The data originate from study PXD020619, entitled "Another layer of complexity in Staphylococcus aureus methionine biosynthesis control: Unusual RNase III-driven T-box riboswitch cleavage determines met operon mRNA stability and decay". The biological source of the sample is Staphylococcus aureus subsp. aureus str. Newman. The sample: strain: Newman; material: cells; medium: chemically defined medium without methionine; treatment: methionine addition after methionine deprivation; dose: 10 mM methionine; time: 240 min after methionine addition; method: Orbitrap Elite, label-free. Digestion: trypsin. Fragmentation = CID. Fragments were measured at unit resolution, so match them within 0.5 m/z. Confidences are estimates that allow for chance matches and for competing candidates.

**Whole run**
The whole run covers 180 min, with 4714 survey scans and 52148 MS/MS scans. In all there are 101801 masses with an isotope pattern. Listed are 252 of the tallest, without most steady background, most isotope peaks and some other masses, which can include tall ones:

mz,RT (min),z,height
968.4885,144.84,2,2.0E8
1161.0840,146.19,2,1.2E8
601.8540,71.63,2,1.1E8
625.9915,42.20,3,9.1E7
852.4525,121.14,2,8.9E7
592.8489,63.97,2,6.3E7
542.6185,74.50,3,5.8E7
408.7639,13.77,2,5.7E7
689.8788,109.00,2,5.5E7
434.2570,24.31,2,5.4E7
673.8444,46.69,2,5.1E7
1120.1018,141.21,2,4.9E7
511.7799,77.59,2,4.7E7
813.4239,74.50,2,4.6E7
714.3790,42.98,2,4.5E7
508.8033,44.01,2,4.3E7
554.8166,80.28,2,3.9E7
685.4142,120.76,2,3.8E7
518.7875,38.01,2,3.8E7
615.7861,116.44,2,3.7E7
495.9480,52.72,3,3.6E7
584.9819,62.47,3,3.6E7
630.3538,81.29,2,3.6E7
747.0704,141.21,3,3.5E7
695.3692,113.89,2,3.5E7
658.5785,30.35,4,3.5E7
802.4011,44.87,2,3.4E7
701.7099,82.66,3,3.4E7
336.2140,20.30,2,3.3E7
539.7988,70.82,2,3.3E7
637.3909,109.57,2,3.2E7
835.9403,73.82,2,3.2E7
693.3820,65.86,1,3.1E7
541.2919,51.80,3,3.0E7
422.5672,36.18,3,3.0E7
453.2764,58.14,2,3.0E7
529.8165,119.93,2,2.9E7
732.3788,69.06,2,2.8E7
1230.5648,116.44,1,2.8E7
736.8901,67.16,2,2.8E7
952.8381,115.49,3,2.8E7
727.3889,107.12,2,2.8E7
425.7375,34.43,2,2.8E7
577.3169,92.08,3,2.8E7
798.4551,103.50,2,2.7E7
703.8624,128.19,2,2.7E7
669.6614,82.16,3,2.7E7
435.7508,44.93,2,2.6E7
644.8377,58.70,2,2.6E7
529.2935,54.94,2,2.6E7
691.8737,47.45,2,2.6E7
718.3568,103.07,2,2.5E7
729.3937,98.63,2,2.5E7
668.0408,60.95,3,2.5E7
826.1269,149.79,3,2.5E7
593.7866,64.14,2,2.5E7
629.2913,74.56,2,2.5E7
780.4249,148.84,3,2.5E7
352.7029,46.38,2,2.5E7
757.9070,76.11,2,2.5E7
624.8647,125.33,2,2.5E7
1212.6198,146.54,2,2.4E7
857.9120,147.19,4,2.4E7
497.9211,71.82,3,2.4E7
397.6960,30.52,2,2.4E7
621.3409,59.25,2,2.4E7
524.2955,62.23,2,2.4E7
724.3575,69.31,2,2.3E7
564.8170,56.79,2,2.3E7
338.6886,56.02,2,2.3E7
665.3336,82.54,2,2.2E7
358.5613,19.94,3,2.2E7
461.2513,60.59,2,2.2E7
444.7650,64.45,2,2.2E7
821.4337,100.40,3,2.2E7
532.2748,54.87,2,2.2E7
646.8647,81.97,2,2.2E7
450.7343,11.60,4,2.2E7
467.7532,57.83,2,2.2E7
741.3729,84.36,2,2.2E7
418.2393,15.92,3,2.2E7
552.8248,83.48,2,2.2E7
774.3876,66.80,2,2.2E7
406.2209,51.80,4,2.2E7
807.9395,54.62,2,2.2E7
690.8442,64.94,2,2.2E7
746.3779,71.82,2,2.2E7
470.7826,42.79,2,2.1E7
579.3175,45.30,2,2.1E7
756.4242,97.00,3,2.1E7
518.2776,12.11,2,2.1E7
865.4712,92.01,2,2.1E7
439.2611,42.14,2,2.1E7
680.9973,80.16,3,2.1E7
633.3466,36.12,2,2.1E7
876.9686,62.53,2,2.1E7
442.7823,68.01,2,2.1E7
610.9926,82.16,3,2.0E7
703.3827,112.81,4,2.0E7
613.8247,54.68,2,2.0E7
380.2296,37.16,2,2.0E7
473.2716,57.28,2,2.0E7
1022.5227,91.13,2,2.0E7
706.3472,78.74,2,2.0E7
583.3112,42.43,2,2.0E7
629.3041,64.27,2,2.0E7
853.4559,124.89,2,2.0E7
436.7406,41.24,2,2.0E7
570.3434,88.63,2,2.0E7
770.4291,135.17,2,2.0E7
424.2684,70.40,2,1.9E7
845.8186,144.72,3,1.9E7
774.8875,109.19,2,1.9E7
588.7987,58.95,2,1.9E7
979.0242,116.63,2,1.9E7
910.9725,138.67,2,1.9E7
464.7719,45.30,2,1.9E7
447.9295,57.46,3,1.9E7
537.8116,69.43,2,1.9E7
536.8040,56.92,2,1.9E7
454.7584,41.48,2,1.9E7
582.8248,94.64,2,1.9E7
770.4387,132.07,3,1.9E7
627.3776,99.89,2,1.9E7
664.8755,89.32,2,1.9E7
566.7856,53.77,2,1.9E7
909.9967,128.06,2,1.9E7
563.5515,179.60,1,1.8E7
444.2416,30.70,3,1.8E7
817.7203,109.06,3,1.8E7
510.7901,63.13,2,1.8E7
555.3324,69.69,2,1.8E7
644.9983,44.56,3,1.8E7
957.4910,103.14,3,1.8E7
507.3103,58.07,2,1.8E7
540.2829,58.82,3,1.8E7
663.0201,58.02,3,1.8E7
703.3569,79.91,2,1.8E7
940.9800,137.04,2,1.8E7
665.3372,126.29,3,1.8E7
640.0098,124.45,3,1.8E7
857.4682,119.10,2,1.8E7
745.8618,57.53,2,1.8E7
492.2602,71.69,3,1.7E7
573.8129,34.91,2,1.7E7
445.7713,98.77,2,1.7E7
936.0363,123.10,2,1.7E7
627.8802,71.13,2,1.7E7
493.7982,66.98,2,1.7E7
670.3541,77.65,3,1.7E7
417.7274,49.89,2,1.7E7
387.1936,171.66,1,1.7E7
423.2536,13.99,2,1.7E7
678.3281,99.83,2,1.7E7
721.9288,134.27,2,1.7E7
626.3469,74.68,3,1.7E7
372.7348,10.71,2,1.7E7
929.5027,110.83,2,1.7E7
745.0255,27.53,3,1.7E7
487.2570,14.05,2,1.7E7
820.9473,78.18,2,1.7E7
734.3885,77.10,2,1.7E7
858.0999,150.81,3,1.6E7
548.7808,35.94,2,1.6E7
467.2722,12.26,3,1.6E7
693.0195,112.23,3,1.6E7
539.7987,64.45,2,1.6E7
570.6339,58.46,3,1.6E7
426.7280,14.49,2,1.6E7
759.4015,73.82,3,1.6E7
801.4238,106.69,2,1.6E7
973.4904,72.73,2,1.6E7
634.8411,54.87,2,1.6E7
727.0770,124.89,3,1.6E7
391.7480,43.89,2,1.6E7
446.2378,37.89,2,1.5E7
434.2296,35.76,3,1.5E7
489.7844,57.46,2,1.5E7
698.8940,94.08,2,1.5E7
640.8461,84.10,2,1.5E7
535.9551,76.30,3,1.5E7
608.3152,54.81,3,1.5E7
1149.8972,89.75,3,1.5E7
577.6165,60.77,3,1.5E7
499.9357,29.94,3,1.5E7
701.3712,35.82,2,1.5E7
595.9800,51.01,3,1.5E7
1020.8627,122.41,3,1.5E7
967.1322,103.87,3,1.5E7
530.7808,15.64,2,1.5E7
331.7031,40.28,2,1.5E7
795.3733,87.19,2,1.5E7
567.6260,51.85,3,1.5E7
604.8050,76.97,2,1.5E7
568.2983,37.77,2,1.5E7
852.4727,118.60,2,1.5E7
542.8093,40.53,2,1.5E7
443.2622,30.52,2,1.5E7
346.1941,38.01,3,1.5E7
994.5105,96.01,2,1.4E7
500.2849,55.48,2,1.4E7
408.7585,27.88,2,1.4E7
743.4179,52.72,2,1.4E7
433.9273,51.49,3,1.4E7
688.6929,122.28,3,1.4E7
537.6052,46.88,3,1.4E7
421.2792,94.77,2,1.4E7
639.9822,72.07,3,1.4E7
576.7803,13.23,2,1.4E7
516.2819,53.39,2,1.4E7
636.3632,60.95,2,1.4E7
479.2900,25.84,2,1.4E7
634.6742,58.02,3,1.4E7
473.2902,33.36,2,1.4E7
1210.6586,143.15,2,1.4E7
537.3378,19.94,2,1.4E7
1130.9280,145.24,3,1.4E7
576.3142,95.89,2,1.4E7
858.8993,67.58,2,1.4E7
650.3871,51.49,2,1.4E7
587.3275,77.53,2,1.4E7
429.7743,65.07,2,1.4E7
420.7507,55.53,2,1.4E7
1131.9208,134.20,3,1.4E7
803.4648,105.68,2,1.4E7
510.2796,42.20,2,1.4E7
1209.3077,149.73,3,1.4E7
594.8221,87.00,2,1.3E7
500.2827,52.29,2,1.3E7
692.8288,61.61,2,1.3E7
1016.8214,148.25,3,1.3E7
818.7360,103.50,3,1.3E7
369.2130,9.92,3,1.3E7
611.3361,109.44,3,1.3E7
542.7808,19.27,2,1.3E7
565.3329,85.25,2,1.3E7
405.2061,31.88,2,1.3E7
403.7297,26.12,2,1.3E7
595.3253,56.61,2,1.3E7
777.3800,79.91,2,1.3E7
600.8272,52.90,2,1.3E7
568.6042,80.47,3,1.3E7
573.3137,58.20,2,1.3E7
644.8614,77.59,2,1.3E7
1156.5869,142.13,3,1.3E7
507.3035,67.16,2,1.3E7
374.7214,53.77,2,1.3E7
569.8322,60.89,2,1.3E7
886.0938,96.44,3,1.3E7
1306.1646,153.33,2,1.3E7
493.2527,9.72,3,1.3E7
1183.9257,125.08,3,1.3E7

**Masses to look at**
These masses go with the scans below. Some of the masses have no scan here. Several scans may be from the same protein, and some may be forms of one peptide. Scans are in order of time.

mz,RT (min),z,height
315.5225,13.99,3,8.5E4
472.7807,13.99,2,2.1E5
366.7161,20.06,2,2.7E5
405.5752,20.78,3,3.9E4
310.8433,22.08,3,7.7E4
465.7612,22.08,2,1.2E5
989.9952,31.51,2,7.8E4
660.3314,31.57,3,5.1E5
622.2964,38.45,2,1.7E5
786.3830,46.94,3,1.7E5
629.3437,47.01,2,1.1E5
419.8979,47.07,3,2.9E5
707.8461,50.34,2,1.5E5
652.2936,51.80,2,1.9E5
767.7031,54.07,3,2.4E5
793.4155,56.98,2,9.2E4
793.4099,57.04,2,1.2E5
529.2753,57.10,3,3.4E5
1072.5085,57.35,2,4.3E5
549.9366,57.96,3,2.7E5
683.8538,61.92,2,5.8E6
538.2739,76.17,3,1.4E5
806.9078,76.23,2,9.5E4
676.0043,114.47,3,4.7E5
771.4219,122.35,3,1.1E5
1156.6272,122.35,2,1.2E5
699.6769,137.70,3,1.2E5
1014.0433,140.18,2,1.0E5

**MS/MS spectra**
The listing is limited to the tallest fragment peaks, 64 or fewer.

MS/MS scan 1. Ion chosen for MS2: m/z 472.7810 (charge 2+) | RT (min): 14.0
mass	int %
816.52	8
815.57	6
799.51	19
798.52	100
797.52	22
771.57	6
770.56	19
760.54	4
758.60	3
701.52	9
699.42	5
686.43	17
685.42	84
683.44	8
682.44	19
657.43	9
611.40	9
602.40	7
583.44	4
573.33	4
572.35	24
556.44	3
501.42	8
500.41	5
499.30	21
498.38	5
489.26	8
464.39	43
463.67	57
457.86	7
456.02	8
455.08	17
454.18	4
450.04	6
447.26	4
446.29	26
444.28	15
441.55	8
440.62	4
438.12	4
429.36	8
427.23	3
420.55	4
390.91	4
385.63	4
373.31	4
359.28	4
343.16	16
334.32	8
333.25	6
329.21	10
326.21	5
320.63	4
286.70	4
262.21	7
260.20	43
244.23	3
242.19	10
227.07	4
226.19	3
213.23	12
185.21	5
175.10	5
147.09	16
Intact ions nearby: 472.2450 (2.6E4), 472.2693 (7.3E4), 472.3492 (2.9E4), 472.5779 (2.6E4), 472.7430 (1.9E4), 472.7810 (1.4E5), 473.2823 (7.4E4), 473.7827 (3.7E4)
Annotated peaks: 147.09 y1 +K, 260.20 y2 +I, 373.31 y3 +L, 501.42 y4 +Q, 701.52 y6 +AE, 429.36 y7(2+) +R, 244.23 b2 +SR, 444.28 b4 +AE, 572.35 b5 +Q, 685.42 b6 +L, 798.52 b7 +I, 242.19 y2-18, 226.19 b2-18, 227.07 b2-17, 427.23 b4-17, 657.43 a6, 463.67 precursor-18(2+), 573.33 b5 isotope, 686.43 b6 isotope, 799.51 b7 isotope
Rank 1: SRAEQLIK
Probability: 0.99
Protein: GTP cyclohydrolase 1 type 2 homolog (SAV1559, P67272)

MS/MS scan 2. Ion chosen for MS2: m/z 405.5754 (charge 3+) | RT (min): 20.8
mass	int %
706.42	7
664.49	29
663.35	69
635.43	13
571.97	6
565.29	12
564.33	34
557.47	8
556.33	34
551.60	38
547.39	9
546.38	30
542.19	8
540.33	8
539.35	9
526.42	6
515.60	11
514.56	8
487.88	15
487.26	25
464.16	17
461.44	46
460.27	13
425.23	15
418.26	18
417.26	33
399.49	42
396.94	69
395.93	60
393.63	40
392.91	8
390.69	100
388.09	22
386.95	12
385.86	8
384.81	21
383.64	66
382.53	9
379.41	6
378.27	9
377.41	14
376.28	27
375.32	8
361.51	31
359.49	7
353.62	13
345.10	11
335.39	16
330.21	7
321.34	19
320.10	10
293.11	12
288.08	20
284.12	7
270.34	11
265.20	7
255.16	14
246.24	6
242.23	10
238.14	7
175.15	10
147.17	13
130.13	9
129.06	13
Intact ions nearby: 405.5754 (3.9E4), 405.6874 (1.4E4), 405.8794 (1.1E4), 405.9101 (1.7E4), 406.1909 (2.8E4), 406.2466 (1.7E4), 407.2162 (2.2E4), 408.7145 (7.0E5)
Annotated peaks: 175.15 y1 +R, 288.08 y2 +L, 417.26 y3 +E, 546.38 y4 +E, 330.21 y5(2+) +L, 487.26 y7(2+) +K[+57.0215]E, 551.60 y8(2+) +K, 242.23 b2 +LK, 556.33 b4 +K[+57.0215]E, 335.39 b5(2+) +L, 547.39 y4 isotope, 557.47 b4 isotope
Rank 1: LKK[+57.0215]ELEELR
Probability: 0.50
Other contenders: LKKE[+57.0215]LEELR (prob. 0.20)
The peaks do not settle the modification site.
Protein: Cell cycle protein GpsB (gpsB, A6QGZ6), if the peptide is right

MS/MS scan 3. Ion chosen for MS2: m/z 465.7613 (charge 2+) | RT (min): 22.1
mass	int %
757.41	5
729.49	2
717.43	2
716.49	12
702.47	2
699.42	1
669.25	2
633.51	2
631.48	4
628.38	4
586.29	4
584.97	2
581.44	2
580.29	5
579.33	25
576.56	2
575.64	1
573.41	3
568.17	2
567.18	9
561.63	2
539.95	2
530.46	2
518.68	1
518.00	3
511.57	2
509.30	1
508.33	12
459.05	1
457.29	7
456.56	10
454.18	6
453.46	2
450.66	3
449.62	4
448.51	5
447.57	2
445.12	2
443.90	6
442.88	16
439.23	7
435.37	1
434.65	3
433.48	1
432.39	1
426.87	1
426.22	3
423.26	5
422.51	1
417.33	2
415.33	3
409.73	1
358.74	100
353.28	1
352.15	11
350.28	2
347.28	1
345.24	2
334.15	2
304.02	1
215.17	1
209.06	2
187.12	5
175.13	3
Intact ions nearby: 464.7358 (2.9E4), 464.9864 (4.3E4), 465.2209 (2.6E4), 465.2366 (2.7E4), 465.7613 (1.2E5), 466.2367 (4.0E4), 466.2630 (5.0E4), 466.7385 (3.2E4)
Annotated peaks: 175.13 y1 +R, 345.24 y3 +LG, 508.33 y4 +Y, 579.33 y5 +A, 716.49 y6 +H, 358.74 y6(2+), 415.33 y7(2+) +L, 352.15 b3 +TLH, 423.26 b4 +A, 586.29 b5 +Y, 334.15 b3-18, 187.12 a2, 456.56 precursor-18(2+), 353.28 b3 isotope, 509.30 y4 isotope, 580.29 y5 isotope, 717.43 y6 isotope
Rank 1: TLHAYLGR
Probability: 0.99
Protein: ATP-dependent helicase/deoxyribonuclease subunit B (addB, A6QFH7)

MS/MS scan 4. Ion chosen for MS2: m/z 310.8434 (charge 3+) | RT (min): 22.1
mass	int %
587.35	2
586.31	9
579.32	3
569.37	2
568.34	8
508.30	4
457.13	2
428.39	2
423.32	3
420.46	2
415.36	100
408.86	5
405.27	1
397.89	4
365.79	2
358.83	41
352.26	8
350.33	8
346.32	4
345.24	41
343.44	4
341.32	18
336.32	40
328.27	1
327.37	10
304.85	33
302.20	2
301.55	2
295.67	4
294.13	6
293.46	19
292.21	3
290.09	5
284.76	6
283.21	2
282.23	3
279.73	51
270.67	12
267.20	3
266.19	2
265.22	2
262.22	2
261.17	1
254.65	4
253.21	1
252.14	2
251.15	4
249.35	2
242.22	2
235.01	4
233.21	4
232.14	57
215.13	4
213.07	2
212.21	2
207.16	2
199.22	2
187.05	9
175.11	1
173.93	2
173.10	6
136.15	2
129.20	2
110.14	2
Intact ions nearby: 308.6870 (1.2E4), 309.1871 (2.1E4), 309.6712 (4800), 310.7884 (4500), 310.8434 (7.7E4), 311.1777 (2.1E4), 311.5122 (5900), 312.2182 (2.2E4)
Same neutral mass as scan 3, in a different charge state and at about the same time. Recurring here: that scan's b3, b4, b5, y3, y4, y5, y6(2+) and y7(2+).
Annotated peaks: 232.14 y2 +GR, 345.24 y3 +L, 508.30 y4 +Y, 254.65 y4(2+), 579.32 y5 +A, 358.83 y6(2+) +H, 415.36 y7(2+) +L, 352.26 b3 +TLH, 423.32 b4 +A, 586.31 b5 +Y, 293.46 b5(2+), 568.34 b5-18, 341.32 b6-18(2+), 187.05 a2, 304.85 precursor-18(3+), 569.37 b5-18 isotope, 587.35 b5 isotope
Rank 1: TLHAYLGR
Probability: 0.99
Protein: ATP-dependent helicase/deoxyribonuclease subunit B (addB, A6QFH7)

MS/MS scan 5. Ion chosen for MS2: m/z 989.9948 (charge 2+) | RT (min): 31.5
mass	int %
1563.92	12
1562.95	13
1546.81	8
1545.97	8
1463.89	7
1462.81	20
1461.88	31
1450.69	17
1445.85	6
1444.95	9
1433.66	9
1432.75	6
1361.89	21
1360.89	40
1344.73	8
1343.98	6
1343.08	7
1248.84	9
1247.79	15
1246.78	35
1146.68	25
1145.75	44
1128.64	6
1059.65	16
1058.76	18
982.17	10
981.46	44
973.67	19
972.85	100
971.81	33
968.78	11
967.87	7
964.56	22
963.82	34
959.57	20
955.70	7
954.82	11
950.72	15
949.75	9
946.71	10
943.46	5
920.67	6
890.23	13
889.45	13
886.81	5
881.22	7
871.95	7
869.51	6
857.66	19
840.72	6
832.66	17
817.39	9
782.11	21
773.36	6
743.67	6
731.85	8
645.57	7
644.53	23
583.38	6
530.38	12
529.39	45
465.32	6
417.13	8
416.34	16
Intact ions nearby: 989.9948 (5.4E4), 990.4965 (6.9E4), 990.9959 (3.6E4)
Annotated peaks: 416.34 y3 +LKR, 529.39 y4 +I, 644.53 y5 +D, 743.67 y6 +V, 857.66 y7 +N, 971.81 y8 +N, 1058.76 y9 +S, 1145.75 y10 +S, 1246.78 y11 +T, 1360.89 y12 +N, 1461.88 y13 +T, 1562.95 y14 +T, 782.11 y14(2+), 832.66 y15(2+) +T, 946.71 y17(2+) +NN, 1450.69 b14, 840.72 y7-17, 1128.64 y10-17, 817.39 b8-17, 1432.75 b14-18, 1433.66 b14-17, 1546.81 b15-17, 981.46 precursor-18(2+), 530.38 y4 isotope, 645.57 y5 isotope, 1146.68 y10 isotope, 1247.79 y11 isotope, 1361.89 y12 isotope, 1462.81 y13 isotope, 1563.92 y14 isotope
Rank 1: SNNTTTNTSSNNVDILKR
Probability: 0.99
Protein: Cell cycle protein GpsB (gpsB, A6QGZ6)

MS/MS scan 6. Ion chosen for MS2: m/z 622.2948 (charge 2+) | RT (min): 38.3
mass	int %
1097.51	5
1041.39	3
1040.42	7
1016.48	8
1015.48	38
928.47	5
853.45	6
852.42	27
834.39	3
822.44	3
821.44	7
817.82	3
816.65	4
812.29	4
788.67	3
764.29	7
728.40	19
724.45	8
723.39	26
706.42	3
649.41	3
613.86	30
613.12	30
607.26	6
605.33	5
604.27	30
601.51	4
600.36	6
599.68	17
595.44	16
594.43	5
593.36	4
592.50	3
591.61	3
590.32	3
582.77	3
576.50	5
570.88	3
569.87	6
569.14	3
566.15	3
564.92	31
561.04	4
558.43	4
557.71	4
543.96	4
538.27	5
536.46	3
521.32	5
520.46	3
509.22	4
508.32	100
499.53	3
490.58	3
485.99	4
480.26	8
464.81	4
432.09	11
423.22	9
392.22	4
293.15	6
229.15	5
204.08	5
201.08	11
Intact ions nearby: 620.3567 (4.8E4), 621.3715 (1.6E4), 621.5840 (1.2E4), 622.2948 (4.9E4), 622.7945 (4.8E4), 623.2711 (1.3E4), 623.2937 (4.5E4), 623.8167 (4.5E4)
Annotated peaks: -
Rank 1: not identified

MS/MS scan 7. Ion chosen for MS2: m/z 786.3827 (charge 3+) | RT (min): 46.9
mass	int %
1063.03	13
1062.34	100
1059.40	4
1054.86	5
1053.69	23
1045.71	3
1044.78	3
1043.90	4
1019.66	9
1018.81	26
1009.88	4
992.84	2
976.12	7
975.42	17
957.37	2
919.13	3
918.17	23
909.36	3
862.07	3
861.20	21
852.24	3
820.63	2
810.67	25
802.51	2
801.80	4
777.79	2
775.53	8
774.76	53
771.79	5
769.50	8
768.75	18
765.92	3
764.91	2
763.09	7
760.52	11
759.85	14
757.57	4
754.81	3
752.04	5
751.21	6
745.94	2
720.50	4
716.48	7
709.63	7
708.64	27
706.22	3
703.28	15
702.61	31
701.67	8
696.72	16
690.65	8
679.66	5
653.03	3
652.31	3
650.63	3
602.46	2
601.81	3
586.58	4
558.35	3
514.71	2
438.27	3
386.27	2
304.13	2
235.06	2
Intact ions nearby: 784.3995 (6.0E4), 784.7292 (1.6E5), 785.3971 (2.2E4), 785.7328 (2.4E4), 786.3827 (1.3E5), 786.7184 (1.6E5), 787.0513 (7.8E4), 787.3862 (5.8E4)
Annotated peaks: 701.67 y5, 601.81 y10(2+), 652.31 y11(2+) +T, 759.85 y13(2+) +TN, 810.67 y14(2+) +T, 861.20 y15(2+) +T, 918.17 y16(2+) +N, 975.42 y17(2+) +N, 1018.81 y18(2+) +S, 1062.34 y19(2+) +S, 708.64 y19(3+), 235.06 b2 +SF, 702.61 y19-18(3+), 304.13 b3-18
Rank 1: SFSSNNTTTNTSSNNVDILK[+57.0215]R
Probability: 0.60
Other contenders: SFSSNNTTTNTSSNNVD[+57.0215]ILKR (prob. 0.05)
The peaks do not settle the modification site.
Protein: Cell cycle protein GpsB (gpsB, A6QGZ6), if the peptide is right

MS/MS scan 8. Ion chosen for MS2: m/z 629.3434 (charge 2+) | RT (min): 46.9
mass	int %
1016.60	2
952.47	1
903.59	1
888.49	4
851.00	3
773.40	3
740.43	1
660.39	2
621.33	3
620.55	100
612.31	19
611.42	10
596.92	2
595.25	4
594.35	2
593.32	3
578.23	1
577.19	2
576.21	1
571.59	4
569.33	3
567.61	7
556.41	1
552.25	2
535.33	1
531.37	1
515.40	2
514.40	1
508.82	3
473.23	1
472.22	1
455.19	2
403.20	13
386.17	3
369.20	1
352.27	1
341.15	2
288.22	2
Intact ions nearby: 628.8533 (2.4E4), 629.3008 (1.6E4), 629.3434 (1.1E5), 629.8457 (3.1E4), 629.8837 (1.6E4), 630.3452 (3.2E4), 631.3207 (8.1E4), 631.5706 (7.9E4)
Annotated peaks: 288.22 y2 +IR, 531.37 y4 +NE, 773.40 y6 +IE, 888.49 y7 +D, 1016.60 y8 +K, 508.82 y8(2+), 620.55 precursor-18(2+)
Rank 1: QLKDIENEIR
Probability: 0.99
Protein: Uncharacterized protein (NWMN_2160, A0A0H3KI87)

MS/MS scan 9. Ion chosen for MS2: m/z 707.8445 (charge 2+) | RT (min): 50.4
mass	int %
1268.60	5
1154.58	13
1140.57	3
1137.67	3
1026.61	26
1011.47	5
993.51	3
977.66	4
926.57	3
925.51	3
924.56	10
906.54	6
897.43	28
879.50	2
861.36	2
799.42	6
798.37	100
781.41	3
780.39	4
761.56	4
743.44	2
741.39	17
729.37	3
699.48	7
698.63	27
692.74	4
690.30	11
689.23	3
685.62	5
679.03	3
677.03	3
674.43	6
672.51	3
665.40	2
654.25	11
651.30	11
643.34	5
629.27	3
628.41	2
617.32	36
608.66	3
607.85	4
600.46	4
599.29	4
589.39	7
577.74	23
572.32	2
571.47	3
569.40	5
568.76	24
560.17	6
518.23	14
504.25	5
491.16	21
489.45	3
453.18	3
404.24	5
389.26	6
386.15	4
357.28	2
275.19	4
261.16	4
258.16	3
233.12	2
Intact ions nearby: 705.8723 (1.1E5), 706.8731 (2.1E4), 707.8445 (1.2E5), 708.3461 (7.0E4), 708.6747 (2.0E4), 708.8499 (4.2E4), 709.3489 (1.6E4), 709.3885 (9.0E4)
Annotated peaks: 275.19 y2 +QK, 404.24 y3 +E, 491.16 y4 +S, 654.25 y5 +Y, 741.39 y6 +S, 798.37 y7 +G, 897.43 y8 +V, 1026.61 y9 +E, 1154.58 y10 +Q, 577.74 y10(2+), 651.30 y11(2+) +F, 261.16 b2 +IF, 389.26 b3 +Q, 518.23 b4 +E, 617.32 b5 +V, 674.43 b6 +G, 924.56 b8 +SY, 1011.47 b9 +S, 1140.57 b10 +E, 1268.60 b11 +Q, 258.16 y2-17, 386.15 y3-18, 780.39 y7-18, 879.50 y8-18, 568.76 y10-18(2+), 599.29 b5-18, 743.44 b7-18, 906.54 b8-18, 993.51 b9-18, 233.12 a2, 589.39 a5, 698.63 precursor-18(2+), 799.42 y7 isotope, 925.51 b8 isotope
Rank 1: IFQEVGSYSEQK
Probability: 0.99
Protein: ATP-dependent helicase/deoxyribonuclease subunit B (addB, A6QFH7)

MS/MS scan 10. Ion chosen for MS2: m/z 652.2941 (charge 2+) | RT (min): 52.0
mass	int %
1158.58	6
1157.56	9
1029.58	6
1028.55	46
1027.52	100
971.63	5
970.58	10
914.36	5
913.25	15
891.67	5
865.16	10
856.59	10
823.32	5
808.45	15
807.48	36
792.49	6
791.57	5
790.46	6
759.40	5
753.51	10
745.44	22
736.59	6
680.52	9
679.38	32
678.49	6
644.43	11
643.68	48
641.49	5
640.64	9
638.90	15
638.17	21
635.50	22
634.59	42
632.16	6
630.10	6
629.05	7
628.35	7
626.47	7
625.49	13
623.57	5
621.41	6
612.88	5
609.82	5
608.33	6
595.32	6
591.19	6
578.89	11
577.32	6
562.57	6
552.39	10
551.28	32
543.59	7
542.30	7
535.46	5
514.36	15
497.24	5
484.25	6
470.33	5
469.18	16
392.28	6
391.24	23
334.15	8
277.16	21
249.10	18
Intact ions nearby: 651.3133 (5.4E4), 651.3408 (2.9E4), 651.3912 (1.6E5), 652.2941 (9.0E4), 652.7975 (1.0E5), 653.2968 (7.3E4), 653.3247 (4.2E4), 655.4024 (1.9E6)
Annotated peaks: 391.24 y3 +PFK, 551.28 y4 +C[+57.0215], 679.38 y5 +Q, 807.48 y6 +Q, 970.58 y7 +Y, 1027.52 y8 +G, 514.36 y8(2+), 578.89 y9(2+) +E, 277.16 b2 +FE, 334.15 b3 +G, 497.24 b4 +Y, 753.51 b6 +QQ, 913.25 b7 +C[+57.0215], 1157.56 b9 +PF, 790.46 y6-17, 608.33 b5-17, 249.10 a2, 469.18 a4, 643.68 precursor-18(2+), 392.28 y3 isotope, 552.39 y4 isotope, 680.52 y5 isotope, 808.45 y6 isotope, 914.36 b7 isotope, 971.63 y7 isotope, 1028.55 y8 isotope, 1158.58 b9 isotope
Rank 1: FEGYQQC[+57.0215]PFK
Probability: 0.99
Protein: ATP-dependent helicase/deoxyribonuclease subunit B (addB, A6QFH7)

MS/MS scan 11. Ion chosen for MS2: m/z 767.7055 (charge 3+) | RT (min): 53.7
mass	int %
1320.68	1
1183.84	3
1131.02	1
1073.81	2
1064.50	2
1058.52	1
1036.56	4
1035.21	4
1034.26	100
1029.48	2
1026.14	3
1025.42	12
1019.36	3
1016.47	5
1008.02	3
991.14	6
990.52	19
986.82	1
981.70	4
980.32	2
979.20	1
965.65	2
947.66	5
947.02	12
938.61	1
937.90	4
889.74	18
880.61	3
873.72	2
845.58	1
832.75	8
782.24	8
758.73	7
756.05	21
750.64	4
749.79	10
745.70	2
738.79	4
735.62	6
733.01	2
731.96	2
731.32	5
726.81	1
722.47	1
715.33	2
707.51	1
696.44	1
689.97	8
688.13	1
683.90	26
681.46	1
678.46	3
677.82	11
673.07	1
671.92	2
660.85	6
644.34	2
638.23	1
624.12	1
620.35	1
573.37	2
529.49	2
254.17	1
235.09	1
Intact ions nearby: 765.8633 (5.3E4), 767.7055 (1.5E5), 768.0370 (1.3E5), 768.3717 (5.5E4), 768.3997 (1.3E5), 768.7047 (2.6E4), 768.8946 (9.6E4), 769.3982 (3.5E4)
Annotated peaks: 529.49 y4, 889.74 y16(2+), 947.02 y17(2+) +N, 990.52 y18(2+) +S, 660.85 y18(3+), 1034.26 y19(2+) +S, 689.97 y19(3+), 738.79 y20(3+) +F, 981.70 y18-18(2+), 683.90 y19-18(3+), 1025.42 y19-18(2+) or y19-17(2+)
Rank 1: SFSSNNTTTN[+0.9840]TSSNNVDILKR
Probability: 0.50
Other contenders: SFSSNN[+0.9840]TTTNTSSNNVDILKR (prob. 0.20); SFSSN[+0.9840]NTTTNTSSNNVDILKR (prob. 0.15); SFSSNNTTTNTSSNN[+0.9840]VDILKR (prob. 0.05)
The peaks do not settle the modification site.
Protein: Cell cycle protein GpsB (gpsB, A6QGZ6)

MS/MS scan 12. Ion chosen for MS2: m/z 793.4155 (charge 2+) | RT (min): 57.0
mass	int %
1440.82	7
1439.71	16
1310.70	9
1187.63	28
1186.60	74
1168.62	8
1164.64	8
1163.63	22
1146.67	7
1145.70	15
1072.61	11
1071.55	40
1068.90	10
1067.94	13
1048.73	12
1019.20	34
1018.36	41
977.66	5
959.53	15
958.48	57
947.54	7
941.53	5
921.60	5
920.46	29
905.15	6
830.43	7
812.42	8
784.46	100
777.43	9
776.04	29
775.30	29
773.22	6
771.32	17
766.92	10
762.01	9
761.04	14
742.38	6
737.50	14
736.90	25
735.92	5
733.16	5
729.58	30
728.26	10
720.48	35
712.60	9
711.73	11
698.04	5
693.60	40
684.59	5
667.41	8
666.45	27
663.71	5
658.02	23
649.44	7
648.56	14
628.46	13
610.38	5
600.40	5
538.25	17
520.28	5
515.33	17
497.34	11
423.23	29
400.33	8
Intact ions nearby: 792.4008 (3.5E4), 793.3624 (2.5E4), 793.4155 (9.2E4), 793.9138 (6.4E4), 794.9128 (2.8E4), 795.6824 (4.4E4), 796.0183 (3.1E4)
Annotated peaks: 423.23 y3 +FEK, 538.25 y4 +D, 666.45 y5 +K, 958.48 y7 +YE, 1071.55 y8 +I, 1186.60 y9 +D, 658.02 y10(2+) +K, 693.60 y11(2+) +A, 736.90 y12(2+) +S, 400.33 b4, 515.33 b5 +D, 628.46 b6 +I, 920.46 b8 +YE, 1048.73 b9 +K, 1163.63 b10 +D, 1310.70 b11 +F, 1439.71 b12 +E, 720.48 b12(2+), 520.28 y4-18, 777.43 y6-18, 941.53 y7-17, 1168.62 y9-18, 497.34 b5-18, 610.38 b6-18, 1145.70 b10-18, 600.40 a6, 784.46 precursor-18(2+), 667.41 y5 isotope, 921.60 b8 isotope, 959.53 y7 isotope, 1072.61 y8 isotope, 1164.64 b10 isotope, 1187.63 y9 isotope, 1440.82 b12 isotope
Rank 1: LSAKDIYEKDFEK
Probability: 0.90
Protein: Cell cycle protein GpsB (gpsB, A6QGZ6)

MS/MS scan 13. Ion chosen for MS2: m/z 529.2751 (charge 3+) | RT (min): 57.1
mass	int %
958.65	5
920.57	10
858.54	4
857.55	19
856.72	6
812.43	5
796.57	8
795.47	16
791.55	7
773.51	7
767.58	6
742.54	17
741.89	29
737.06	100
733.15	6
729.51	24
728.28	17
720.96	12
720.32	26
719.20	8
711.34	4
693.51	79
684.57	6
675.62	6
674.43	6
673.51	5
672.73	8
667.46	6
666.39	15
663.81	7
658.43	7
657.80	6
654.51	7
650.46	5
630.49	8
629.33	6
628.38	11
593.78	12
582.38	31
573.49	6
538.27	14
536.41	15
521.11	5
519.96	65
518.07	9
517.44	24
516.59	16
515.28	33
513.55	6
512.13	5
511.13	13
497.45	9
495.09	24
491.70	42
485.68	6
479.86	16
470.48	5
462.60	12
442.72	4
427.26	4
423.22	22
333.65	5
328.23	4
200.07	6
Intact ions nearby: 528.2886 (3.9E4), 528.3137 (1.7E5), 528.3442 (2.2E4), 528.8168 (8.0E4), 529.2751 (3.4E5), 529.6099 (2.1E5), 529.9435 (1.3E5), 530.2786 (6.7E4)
The same neutral mass as scan 12, in a different charge state and at about the same time. Recurring here: scan 12's b8, b12(2+), y3, y4, y5, y10(2+), y11(2+) and y12(2+).
Annotated peaks: 423.22 y3 +FEK, 538.27 y4 +D, 666.39 y5 +K, 333.65 y5(2+), 795.47 y6 +E, 479.86 y7(2+) +Y, 536.41 y8(2+) +I, 593.78 y9(2+) +D, 657.80 y10(2+) +K, 693.51 y11(2+) +A, 462.60 y11(3+), 737.06 y12(2+) +S, 491.70 y12(3+), 515.28 b5, 628.38 b6 +I, 791.55 b7 +Y, 920.57 b8 +E, 582.38 b10(2+) +KD, 720.32 b12(2+) +FE, 629.33 b6 isotope, 667.46 y5 isotope, 796.57 y6 isotope
Rank 1: LSAKDIYEKDFEK
Probability: 0.99
Protein: Cell cycle protein GpsB (gpsB, A6QGZ6)

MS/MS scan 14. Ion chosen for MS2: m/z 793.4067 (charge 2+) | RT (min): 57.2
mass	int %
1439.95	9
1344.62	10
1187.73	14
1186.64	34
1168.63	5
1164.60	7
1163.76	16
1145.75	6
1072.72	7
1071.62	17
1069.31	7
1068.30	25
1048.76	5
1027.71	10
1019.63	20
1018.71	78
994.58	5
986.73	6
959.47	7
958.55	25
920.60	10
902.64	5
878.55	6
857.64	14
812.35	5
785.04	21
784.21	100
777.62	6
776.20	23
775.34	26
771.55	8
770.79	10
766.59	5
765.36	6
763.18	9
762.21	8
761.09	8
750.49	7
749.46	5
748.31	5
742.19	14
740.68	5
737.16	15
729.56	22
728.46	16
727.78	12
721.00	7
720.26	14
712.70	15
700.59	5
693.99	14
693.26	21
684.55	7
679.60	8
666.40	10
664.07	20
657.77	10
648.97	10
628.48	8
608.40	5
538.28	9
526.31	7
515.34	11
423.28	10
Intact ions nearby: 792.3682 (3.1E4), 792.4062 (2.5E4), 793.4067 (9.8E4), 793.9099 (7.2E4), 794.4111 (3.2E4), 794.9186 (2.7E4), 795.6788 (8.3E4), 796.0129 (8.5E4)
Same neutral mass as scan 13, at another charge and at about the same time. Recurring here: that scan's b5, b6, b8, y3, y4, y5 and y12(2+).
Annotated peaks: 423.28 y3 +FEK, 538.28 y4 +D, 666.40 y5 +K, 958.55 y7 +YE, 1071.62 y8 +I, 1186.64 y9 +D, 737.16 y12(2+) +SAK, 515.34 b5, 628.48 b6 +I, 920.60 b8 +YE, 1048.76 b9 +K, 1163.76 b10 +D, 1168.63 y9-18, 684.55 y11-18(2+), 902.64 b8-18, 1145.75 b10-18, 784.21 precursor-18(2+), 959.47 y7 isotope, 1072.72 y8 isotope, 1164.60 b10 isotope, 1187.73 y9 isotope
Rank 1: LSAKDIYEKDFEK
Probability: 0.99
Protein: Cell cycle protein GpsB (gpsB, A6QGZ6)

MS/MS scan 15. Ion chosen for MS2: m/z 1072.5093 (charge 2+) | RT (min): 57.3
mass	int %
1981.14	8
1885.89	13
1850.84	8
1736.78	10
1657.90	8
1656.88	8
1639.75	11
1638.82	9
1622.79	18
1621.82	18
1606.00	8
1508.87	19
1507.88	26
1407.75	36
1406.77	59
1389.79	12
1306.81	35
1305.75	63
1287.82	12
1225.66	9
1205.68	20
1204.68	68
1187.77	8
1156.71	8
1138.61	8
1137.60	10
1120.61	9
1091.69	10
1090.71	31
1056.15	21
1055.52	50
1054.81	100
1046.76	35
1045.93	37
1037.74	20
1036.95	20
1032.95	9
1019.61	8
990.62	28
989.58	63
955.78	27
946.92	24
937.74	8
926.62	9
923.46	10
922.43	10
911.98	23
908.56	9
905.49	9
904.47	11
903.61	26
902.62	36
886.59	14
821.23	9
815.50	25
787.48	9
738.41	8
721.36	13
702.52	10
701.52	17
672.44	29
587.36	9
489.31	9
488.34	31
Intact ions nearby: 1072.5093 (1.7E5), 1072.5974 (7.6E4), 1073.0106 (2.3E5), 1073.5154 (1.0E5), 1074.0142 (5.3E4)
Annotated peaks: 488.34 y4, 587.36 y5 +V, 701.52 y6 +N, 815.50 y7 +N, 902.62 y8 +S, 989.58 y9 +S, 1090.71 y10 +T, 1204.68 y11 +N, 1305.75 y12 +T, 1406.77 y13 +T, 1507.88 y14 +T, 1621.82 y15 +N, 911.98 y17(2+) +SN, 955.78 y18(2+) +S, 738.41 b7, 1656.88 b16, 1287.82 y12-18, 1389.79 y13-17, 721.36 b7-17, 922.43 b9-18, 923.46 b9-17, 1137.60 b11-18, 1225.66 b12-17, 1638.82 b16-18, 1639.75 b16-17, 489.31 y4 isotope, 702.52 y6 isotope, 903.61 y8 isotope, 990.62 y9 isotope, 1091.69 y10 isotope, 1205.68 y11 isotope, 1306.81 y12 isotope, 1407.75 y13 isotope, 1508.87 y14 isotope, 1622.79 y15 isotope, 1657.90 b16 isotope
Rank 1: SFSSNNTTTNTSSNNVDILK
Probability: 0.99
Protein: Cell cycle protein GpsB (gpsB, A6QGZ6)

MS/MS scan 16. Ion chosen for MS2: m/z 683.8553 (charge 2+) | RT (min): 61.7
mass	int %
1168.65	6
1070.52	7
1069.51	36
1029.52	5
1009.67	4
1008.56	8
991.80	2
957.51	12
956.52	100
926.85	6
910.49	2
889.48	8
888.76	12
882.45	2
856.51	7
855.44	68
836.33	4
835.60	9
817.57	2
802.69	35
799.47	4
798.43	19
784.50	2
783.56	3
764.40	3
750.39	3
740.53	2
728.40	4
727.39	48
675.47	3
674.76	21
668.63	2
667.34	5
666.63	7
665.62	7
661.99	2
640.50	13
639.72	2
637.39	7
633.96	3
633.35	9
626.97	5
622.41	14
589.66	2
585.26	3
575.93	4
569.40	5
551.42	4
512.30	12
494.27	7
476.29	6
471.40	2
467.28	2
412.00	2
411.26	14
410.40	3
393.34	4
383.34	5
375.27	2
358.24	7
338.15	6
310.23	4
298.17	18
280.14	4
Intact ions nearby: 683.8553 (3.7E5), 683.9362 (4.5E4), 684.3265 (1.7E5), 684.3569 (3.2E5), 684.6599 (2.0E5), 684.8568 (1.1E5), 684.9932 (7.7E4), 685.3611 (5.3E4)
Annotated peaks: -
Rank 1: no reliable match

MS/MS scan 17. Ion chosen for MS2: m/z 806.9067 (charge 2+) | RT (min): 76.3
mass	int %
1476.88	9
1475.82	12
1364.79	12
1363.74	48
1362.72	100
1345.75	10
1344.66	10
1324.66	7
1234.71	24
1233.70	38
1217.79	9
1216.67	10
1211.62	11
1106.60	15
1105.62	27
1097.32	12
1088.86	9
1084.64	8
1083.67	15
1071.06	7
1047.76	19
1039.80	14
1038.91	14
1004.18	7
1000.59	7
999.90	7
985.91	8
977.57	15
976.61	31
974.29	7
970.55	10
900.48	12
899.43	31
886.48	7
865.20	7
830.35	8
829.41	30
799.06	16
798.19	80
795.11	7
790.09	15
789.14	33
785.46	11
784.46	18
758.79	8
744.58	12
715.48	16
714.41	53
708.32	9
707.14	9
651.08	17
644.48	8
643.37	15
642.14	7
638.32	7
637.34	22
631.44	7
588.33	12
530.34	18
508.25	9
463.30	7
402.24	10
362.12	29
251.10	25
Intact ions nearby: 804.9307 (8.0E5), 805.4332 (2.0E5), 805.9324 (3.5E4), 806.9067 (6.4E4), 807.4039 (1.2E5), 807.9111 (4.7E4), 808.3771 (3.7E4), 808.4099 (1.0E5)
Annotated peaks: 402.24 y3 +INR, 530.34 y4 +Q, 643.37 y5 +L, 714.41 y6 +A, 829.41 y7 +D, 976.61 y8 +F, 1105.62 y9 +E, 1233.70 y10 +Q, 1362.72 y11 +E, 1475.82 y12 +L, 251.10 b2 +HL, 508.25 b4 +EQ, 637.34 b5 +E, 784.46 b6 +F, 899.43 b7 +D, 970.55 b8 +A, 1083.67 b9 +L, 1211.62 b10 +Q, 1324.66 b11 +I, 1216.67 y10-17, 1344.66 y11-18, 798.19 precursor-18(2+), 638.32 b5 isotope, 644.48 y5 isotope, 715.48 y6 isotope, 785.46 b6 isotope, 830.35 y7 isotope, 900.48 b7 isotope, 977.57 y8 isotope, 1084.64 b9 isotope, 1106.60 y9 isotope, 1217.79 y10-17 isotope, 1234.71 y10 isotope, 1345.75 y11-18 isotope, 1363.74 y11 isotope, 1476.88 y12 isotope
Rank 1: HLEQEFDALQINR
Probability: 0.99
Protein: ATP-dependent helicase/deoxyribonuclease subunit B (addB, A6QFH7)

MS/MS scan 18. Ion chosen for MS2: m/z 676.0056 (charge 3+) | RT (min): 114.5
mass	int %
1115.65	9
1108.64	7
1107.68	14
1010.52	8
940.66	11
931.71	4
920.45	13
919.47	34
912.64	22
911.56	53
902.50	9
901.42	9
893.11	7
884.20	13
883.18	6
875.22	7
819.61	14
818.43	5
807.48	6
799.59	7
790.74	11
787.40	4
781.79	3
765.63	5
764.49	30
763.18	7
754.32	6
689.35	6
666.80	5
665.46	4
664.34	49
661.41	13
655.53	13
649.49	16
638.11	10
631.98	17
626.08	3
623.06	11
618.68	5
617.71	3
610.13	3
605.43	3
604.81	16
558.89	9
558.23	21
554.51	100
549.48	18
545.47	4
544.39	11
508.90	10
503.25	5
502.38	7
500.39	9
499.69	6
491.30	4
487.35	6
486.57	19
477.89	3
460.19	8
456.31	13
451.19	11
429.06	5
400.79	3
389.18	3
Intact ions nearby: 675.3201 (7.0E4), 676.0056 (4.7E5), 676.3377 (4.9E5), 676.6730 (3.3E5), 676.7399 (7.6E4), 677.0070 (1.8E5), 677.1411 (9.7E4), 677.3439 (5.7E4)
Annotated peaks: 502.38 y4, 649.49 y5 +F, 764.49 y6 +D, 911.56 y7 +F, 456.31 y7(2+), 1107.68 y9 +PV, 554.51 y9(2+), 604.81 y10(2+) +T, 799.59 y13(2+) +PYE, 818.43 b6, 919.47 b7 +T, 508.90 b8(2+) +P, 1115.65 b9 +V, 558.23 b9(2+), 631.98 b10(2+) +F, 819.61 b13(2+) +DFI, 884.20 b14(2+) +E, 901.42 b7-18, 549.48 b9-18(2+), 623.06 b10-18(2+), 661.41 a5, 940.66 b15(2+) or y15-18(2+), 765.63 y6 isotope, 912.64 y7 isotope, 920.45 b7 isotope, 1108.64 y9 isotope
Rank 1: QYHPYETPVFDFIEIK
Probability: 0.99
Protein: GTP cyclohydrolase 1 type 2 homolog (SAV1559, P67272)

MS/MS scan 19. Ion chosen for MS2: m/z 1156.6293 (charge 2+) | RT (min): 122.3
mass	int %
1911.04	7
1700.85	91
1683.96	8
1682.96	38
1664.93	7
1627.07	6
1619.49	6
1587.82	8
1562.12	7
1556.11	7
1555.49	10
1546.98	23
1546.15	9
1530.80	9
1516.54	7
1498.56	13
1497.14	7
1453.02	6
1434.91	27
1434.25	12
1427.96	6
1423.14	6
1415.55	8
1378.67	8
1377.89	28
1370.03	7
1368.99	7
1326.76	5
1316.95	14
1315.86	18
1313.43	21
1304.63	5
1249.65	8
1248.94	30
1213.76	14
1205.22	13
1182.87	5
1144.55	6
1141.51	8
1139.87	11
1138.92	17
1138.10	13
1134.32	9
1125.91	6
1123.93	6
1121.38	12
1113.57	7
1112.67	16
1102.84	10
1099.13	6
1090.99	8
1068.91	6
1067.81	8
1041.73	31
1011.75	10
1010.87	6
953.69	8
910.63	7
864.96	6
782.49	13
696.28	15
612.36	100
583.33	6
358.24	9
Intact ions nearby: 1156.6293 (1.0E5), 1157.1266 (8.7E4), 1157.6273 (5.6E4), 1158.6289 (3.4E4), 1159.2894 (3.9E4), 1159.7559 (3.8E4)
Annotated peaks: 612.36 y5, 782.49 y7 +GI, 910.63 y8 +Q, 1011.75 y9 +T, 1112.67 y10 +T, 1213.76 y11 +T, 1326.76 y12 +L, 1427.96 y13 +T, 1627.07 y15 +AQ, 1530.80 b14, 1587.82 b15 +G, 1700.85 b16 +I, 1911.04 b18 +PI, 1682.96 b16-18, 1113.57 y10 isotope, 1683.96 b16-18 isotope
Rank 1: TNDELIAQTLTTTQGIPINIR
Probability: 0.99
Protein: ATP-dependent helicase/deoxyribonuclease subunit B (addB, A6QFH7)

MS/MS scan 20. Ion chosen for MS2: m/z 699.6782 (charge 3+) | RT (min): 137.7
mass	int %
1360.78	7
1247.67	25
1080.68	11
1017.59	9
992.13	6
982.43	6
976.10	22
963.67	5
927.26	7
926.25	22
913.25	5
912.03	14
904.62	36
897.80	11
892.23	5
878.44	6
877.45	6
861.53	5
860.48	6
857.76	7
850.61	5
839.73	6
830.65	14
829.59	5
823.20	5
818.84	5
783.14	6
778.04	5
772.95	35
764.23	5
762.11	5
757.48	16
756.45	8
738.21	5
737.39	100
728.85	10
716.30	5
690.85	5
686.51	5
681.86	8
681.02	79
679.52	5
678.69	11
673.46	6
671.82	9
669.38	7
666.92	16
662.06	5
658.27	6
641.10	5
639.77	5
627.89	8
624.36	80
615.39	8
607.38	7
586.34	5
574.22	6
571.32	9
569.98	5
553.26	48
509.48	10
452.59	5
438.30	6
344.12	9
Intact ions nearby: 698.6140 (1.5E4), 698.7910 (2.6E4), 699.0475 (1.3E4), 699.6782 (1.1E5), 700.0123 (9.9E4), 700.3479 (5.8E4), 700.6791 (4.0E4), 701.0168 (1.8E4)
Annotated peaks: 438.30 y3 +YQK, 553.26 y4 +D, 624.36 y5 +A, 737.39 y6 +I, 850.61 y7 +I, 1080.68 y9 +DD, 571.32 b4, 686.51 b5 +D, 344.12 b5(2+), 757.48 b6 +A, 904.62 b7 +F, 1017.59 b8 +L, 509.48 b8(2+), 1247.67 b10 +DD, 1360.78 b11 +I, 681.02 b11(2+), 772.95 b13(2+) +IA, 830.65 b14(2+) +D, 912.03 b15(2+) +Y, 976.10 b16(2+) +Q, 607.38 y5-17, 669.38 b5-17, 671.82 b11-18(2+), 728.85 b12-18(2+) or b12-17(2+), 738.21 y6 isotope
Rank 1: [+57.0215]-REEVDAFLDDIIADYQK
Probability: 0.45
Other contenders: RE[+57.0215]EVDAFLDDIIADYQK (prob. 0.10); REE[+57.0215]VDAFLDDIIADYQK (prob. 0.10)
The peaks do not settle the modification site.
Protein: Cell cycle protein GpsB (gpsB, A6QGZ6), if the peptide is right

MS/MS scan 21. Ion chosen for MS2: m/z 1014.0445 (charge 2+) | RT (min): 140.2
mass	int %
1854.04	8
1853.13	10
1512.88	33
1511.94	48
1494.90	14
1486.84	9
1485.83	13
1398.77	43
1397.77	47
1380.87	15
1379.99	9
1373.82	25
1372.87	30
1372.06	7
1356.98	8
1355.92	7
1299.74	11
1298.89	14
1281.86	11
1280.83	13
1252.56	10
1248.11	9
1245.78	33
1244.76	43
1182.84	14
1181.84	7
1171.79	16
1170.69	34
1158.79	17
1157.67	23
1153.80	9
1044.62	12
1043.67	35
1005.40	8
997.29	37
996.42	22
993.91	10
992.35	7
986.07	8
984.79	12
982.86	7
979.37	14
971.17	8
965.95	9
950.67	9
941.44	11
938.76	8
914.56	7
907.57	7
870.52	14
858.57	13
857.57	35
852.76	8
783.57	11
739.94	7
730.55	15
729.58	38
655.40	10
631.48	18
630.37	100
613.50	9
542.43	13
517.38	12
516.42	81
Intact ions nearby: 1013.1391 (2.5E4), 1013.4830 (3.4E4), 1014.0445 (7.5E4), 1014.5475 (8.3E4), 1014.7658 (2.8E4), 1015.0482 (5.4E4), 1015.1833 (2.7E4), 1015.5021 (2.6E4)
Annotated peaks: 516.42 y4, 630.37 y5 +N, 729.58 y6 +V, 857.57 y7 +Q, 1043.67 y8 +W, 1157.67 y9 +N, 1244.76 y10 +S, 1372.87 y11 +Q, 1485.83 y12 +I, 542.43 b5, 655.40 b6 +I, 783.57 b7 +Q, 870.52 b8 +S, 984.79 b9 +N, 1170.69 b10 +W, 1298.89 b11 +Q, 1397.77 b12 +V, 1511.94 b13 +N, 1853.13 b16 +PML, 613.50 y5-17, 1355.92 y11-17, 852.76 b8-18, 1153.80 b10-17, 1280.83 b11-18, 1380.87 b12-17, 1494.90 b13-17, 1005.40 precursor-18(2+), 517.38 y4 isotope, 631.48 y5 isotope, 730.55 y6 isotope, 858.57 y7 isotope, 1044.62 y8 isotope, 1158.79 y9 isotope, 1171.79 b10 isotope, 1245.78 y10 isotope, 1281.86 b11-18 isotope, 1299.74 b11 isotope, 1373.82 y11 isotope, 1398.77 b12 isotope, 1486.84 y12 isotope, 1512.88 b13 isotope, 1854.04 b16 isotope
Rank 1: SLIEVIQSNWQVNPMLR
Probability: 0.99
Protein: ATP-dependent helicase/deoxyribonuclease subunit B (addB, A6QFH7)

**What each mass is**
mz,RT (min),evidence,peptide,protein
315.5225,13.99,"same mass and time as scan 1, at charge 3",SRAEQLIK,SAV1559
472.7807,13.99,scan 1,SRAEQLIK,SAV1559
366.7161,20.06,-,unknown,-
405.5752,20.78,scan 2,LKK[+57.0215]ELEELR (uncertain),"gpsB, if the peptide is right"
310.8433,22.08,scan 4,TLHAYLGR,addB
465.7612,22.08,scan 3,TLHAYLGR,addB
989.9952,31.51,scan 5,SNNTTTNTSSNNVDILKR,gpsB
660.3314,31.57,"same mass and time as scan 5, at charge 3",SNNTTTNTSSNNVDILKR,gpsB
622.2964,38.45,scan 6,unknown,-
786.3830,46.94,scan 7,SFSSNNTTTNTSSNNVDILK[+57.0215]R (uncertain),"gpsB, if the peptide is right"
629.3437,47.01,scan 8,QLKDIENEIR,Uncharacterized protein (A0A0H3KI87)
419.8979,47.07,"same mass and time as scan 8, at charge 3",QLKDIENEIR,Uncharacterized protein (A0A0H3KI87)
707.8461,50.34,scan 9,IFQEVGSYSEQK,addB
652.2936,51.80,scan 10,FEGYQQC[+57.0215]PFK,addB
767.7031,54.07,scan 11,SFSSNNTTTN[+0.9840]TSSNNVDILKR (site uncertain),gpsB
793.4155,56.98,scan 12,LSAKDIYEKDFEK,gpsB
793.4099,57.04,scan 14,LSAKDIYEKDFEK,gpsB
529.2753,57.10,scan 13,LSAKDIYEKDFEK,gpsB
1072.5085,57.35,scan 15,SFSSNNTTTNTSSNNVDILK,gpsB
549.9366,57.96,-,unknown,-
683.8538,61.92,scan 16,unknown,-
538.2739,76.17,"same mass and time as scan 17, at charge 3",HLEQEFDALQINR,addB
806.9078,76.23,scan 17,HLEQEFDALQINR,addB
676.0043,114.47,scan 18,QYHPYETPVFDFIEIK,SAV1559
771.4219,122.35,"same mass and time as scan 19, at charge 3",TNDELIAQTLTTTQGIPINIR,addB
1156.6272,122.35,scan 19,TNDELIAQTLTTTQGIPINIR,addB
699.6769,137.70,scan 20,[+57.0215]-REEVDAFLDDIIADYQK (only a guess),"gpsB, if the peptide is right"
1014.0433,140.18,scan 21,SLIEVIQSNWQVNPMLR,addB

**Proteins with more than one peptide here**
- Scans 1 and 18: 2 peptides of GTP cyclohydrolase 1 type 2 homolog (SAV1559, P67272). These scans cover residues 208-231 of its 366 residues.
- Scans 3, 4, 9, 10, 17, 19 and 21: 6 peptides of ATP-dependent helicase/deoxyribonuclease subunit B (addB, A6QFH7). These scans cover residues 2-9, 75-86, 281-293, 376-392, 778-787 and 904-924 of its 1158 residues.
- Scans 5, 11, 12, 13, 14 and 15: 4 peptides of Cell cycle protein GpsB (gpsB, A6QGZ6). These scans cover residues 8-20 and 83-103 of its 114 residues. Scans 2, 7 and 20 may belong here too.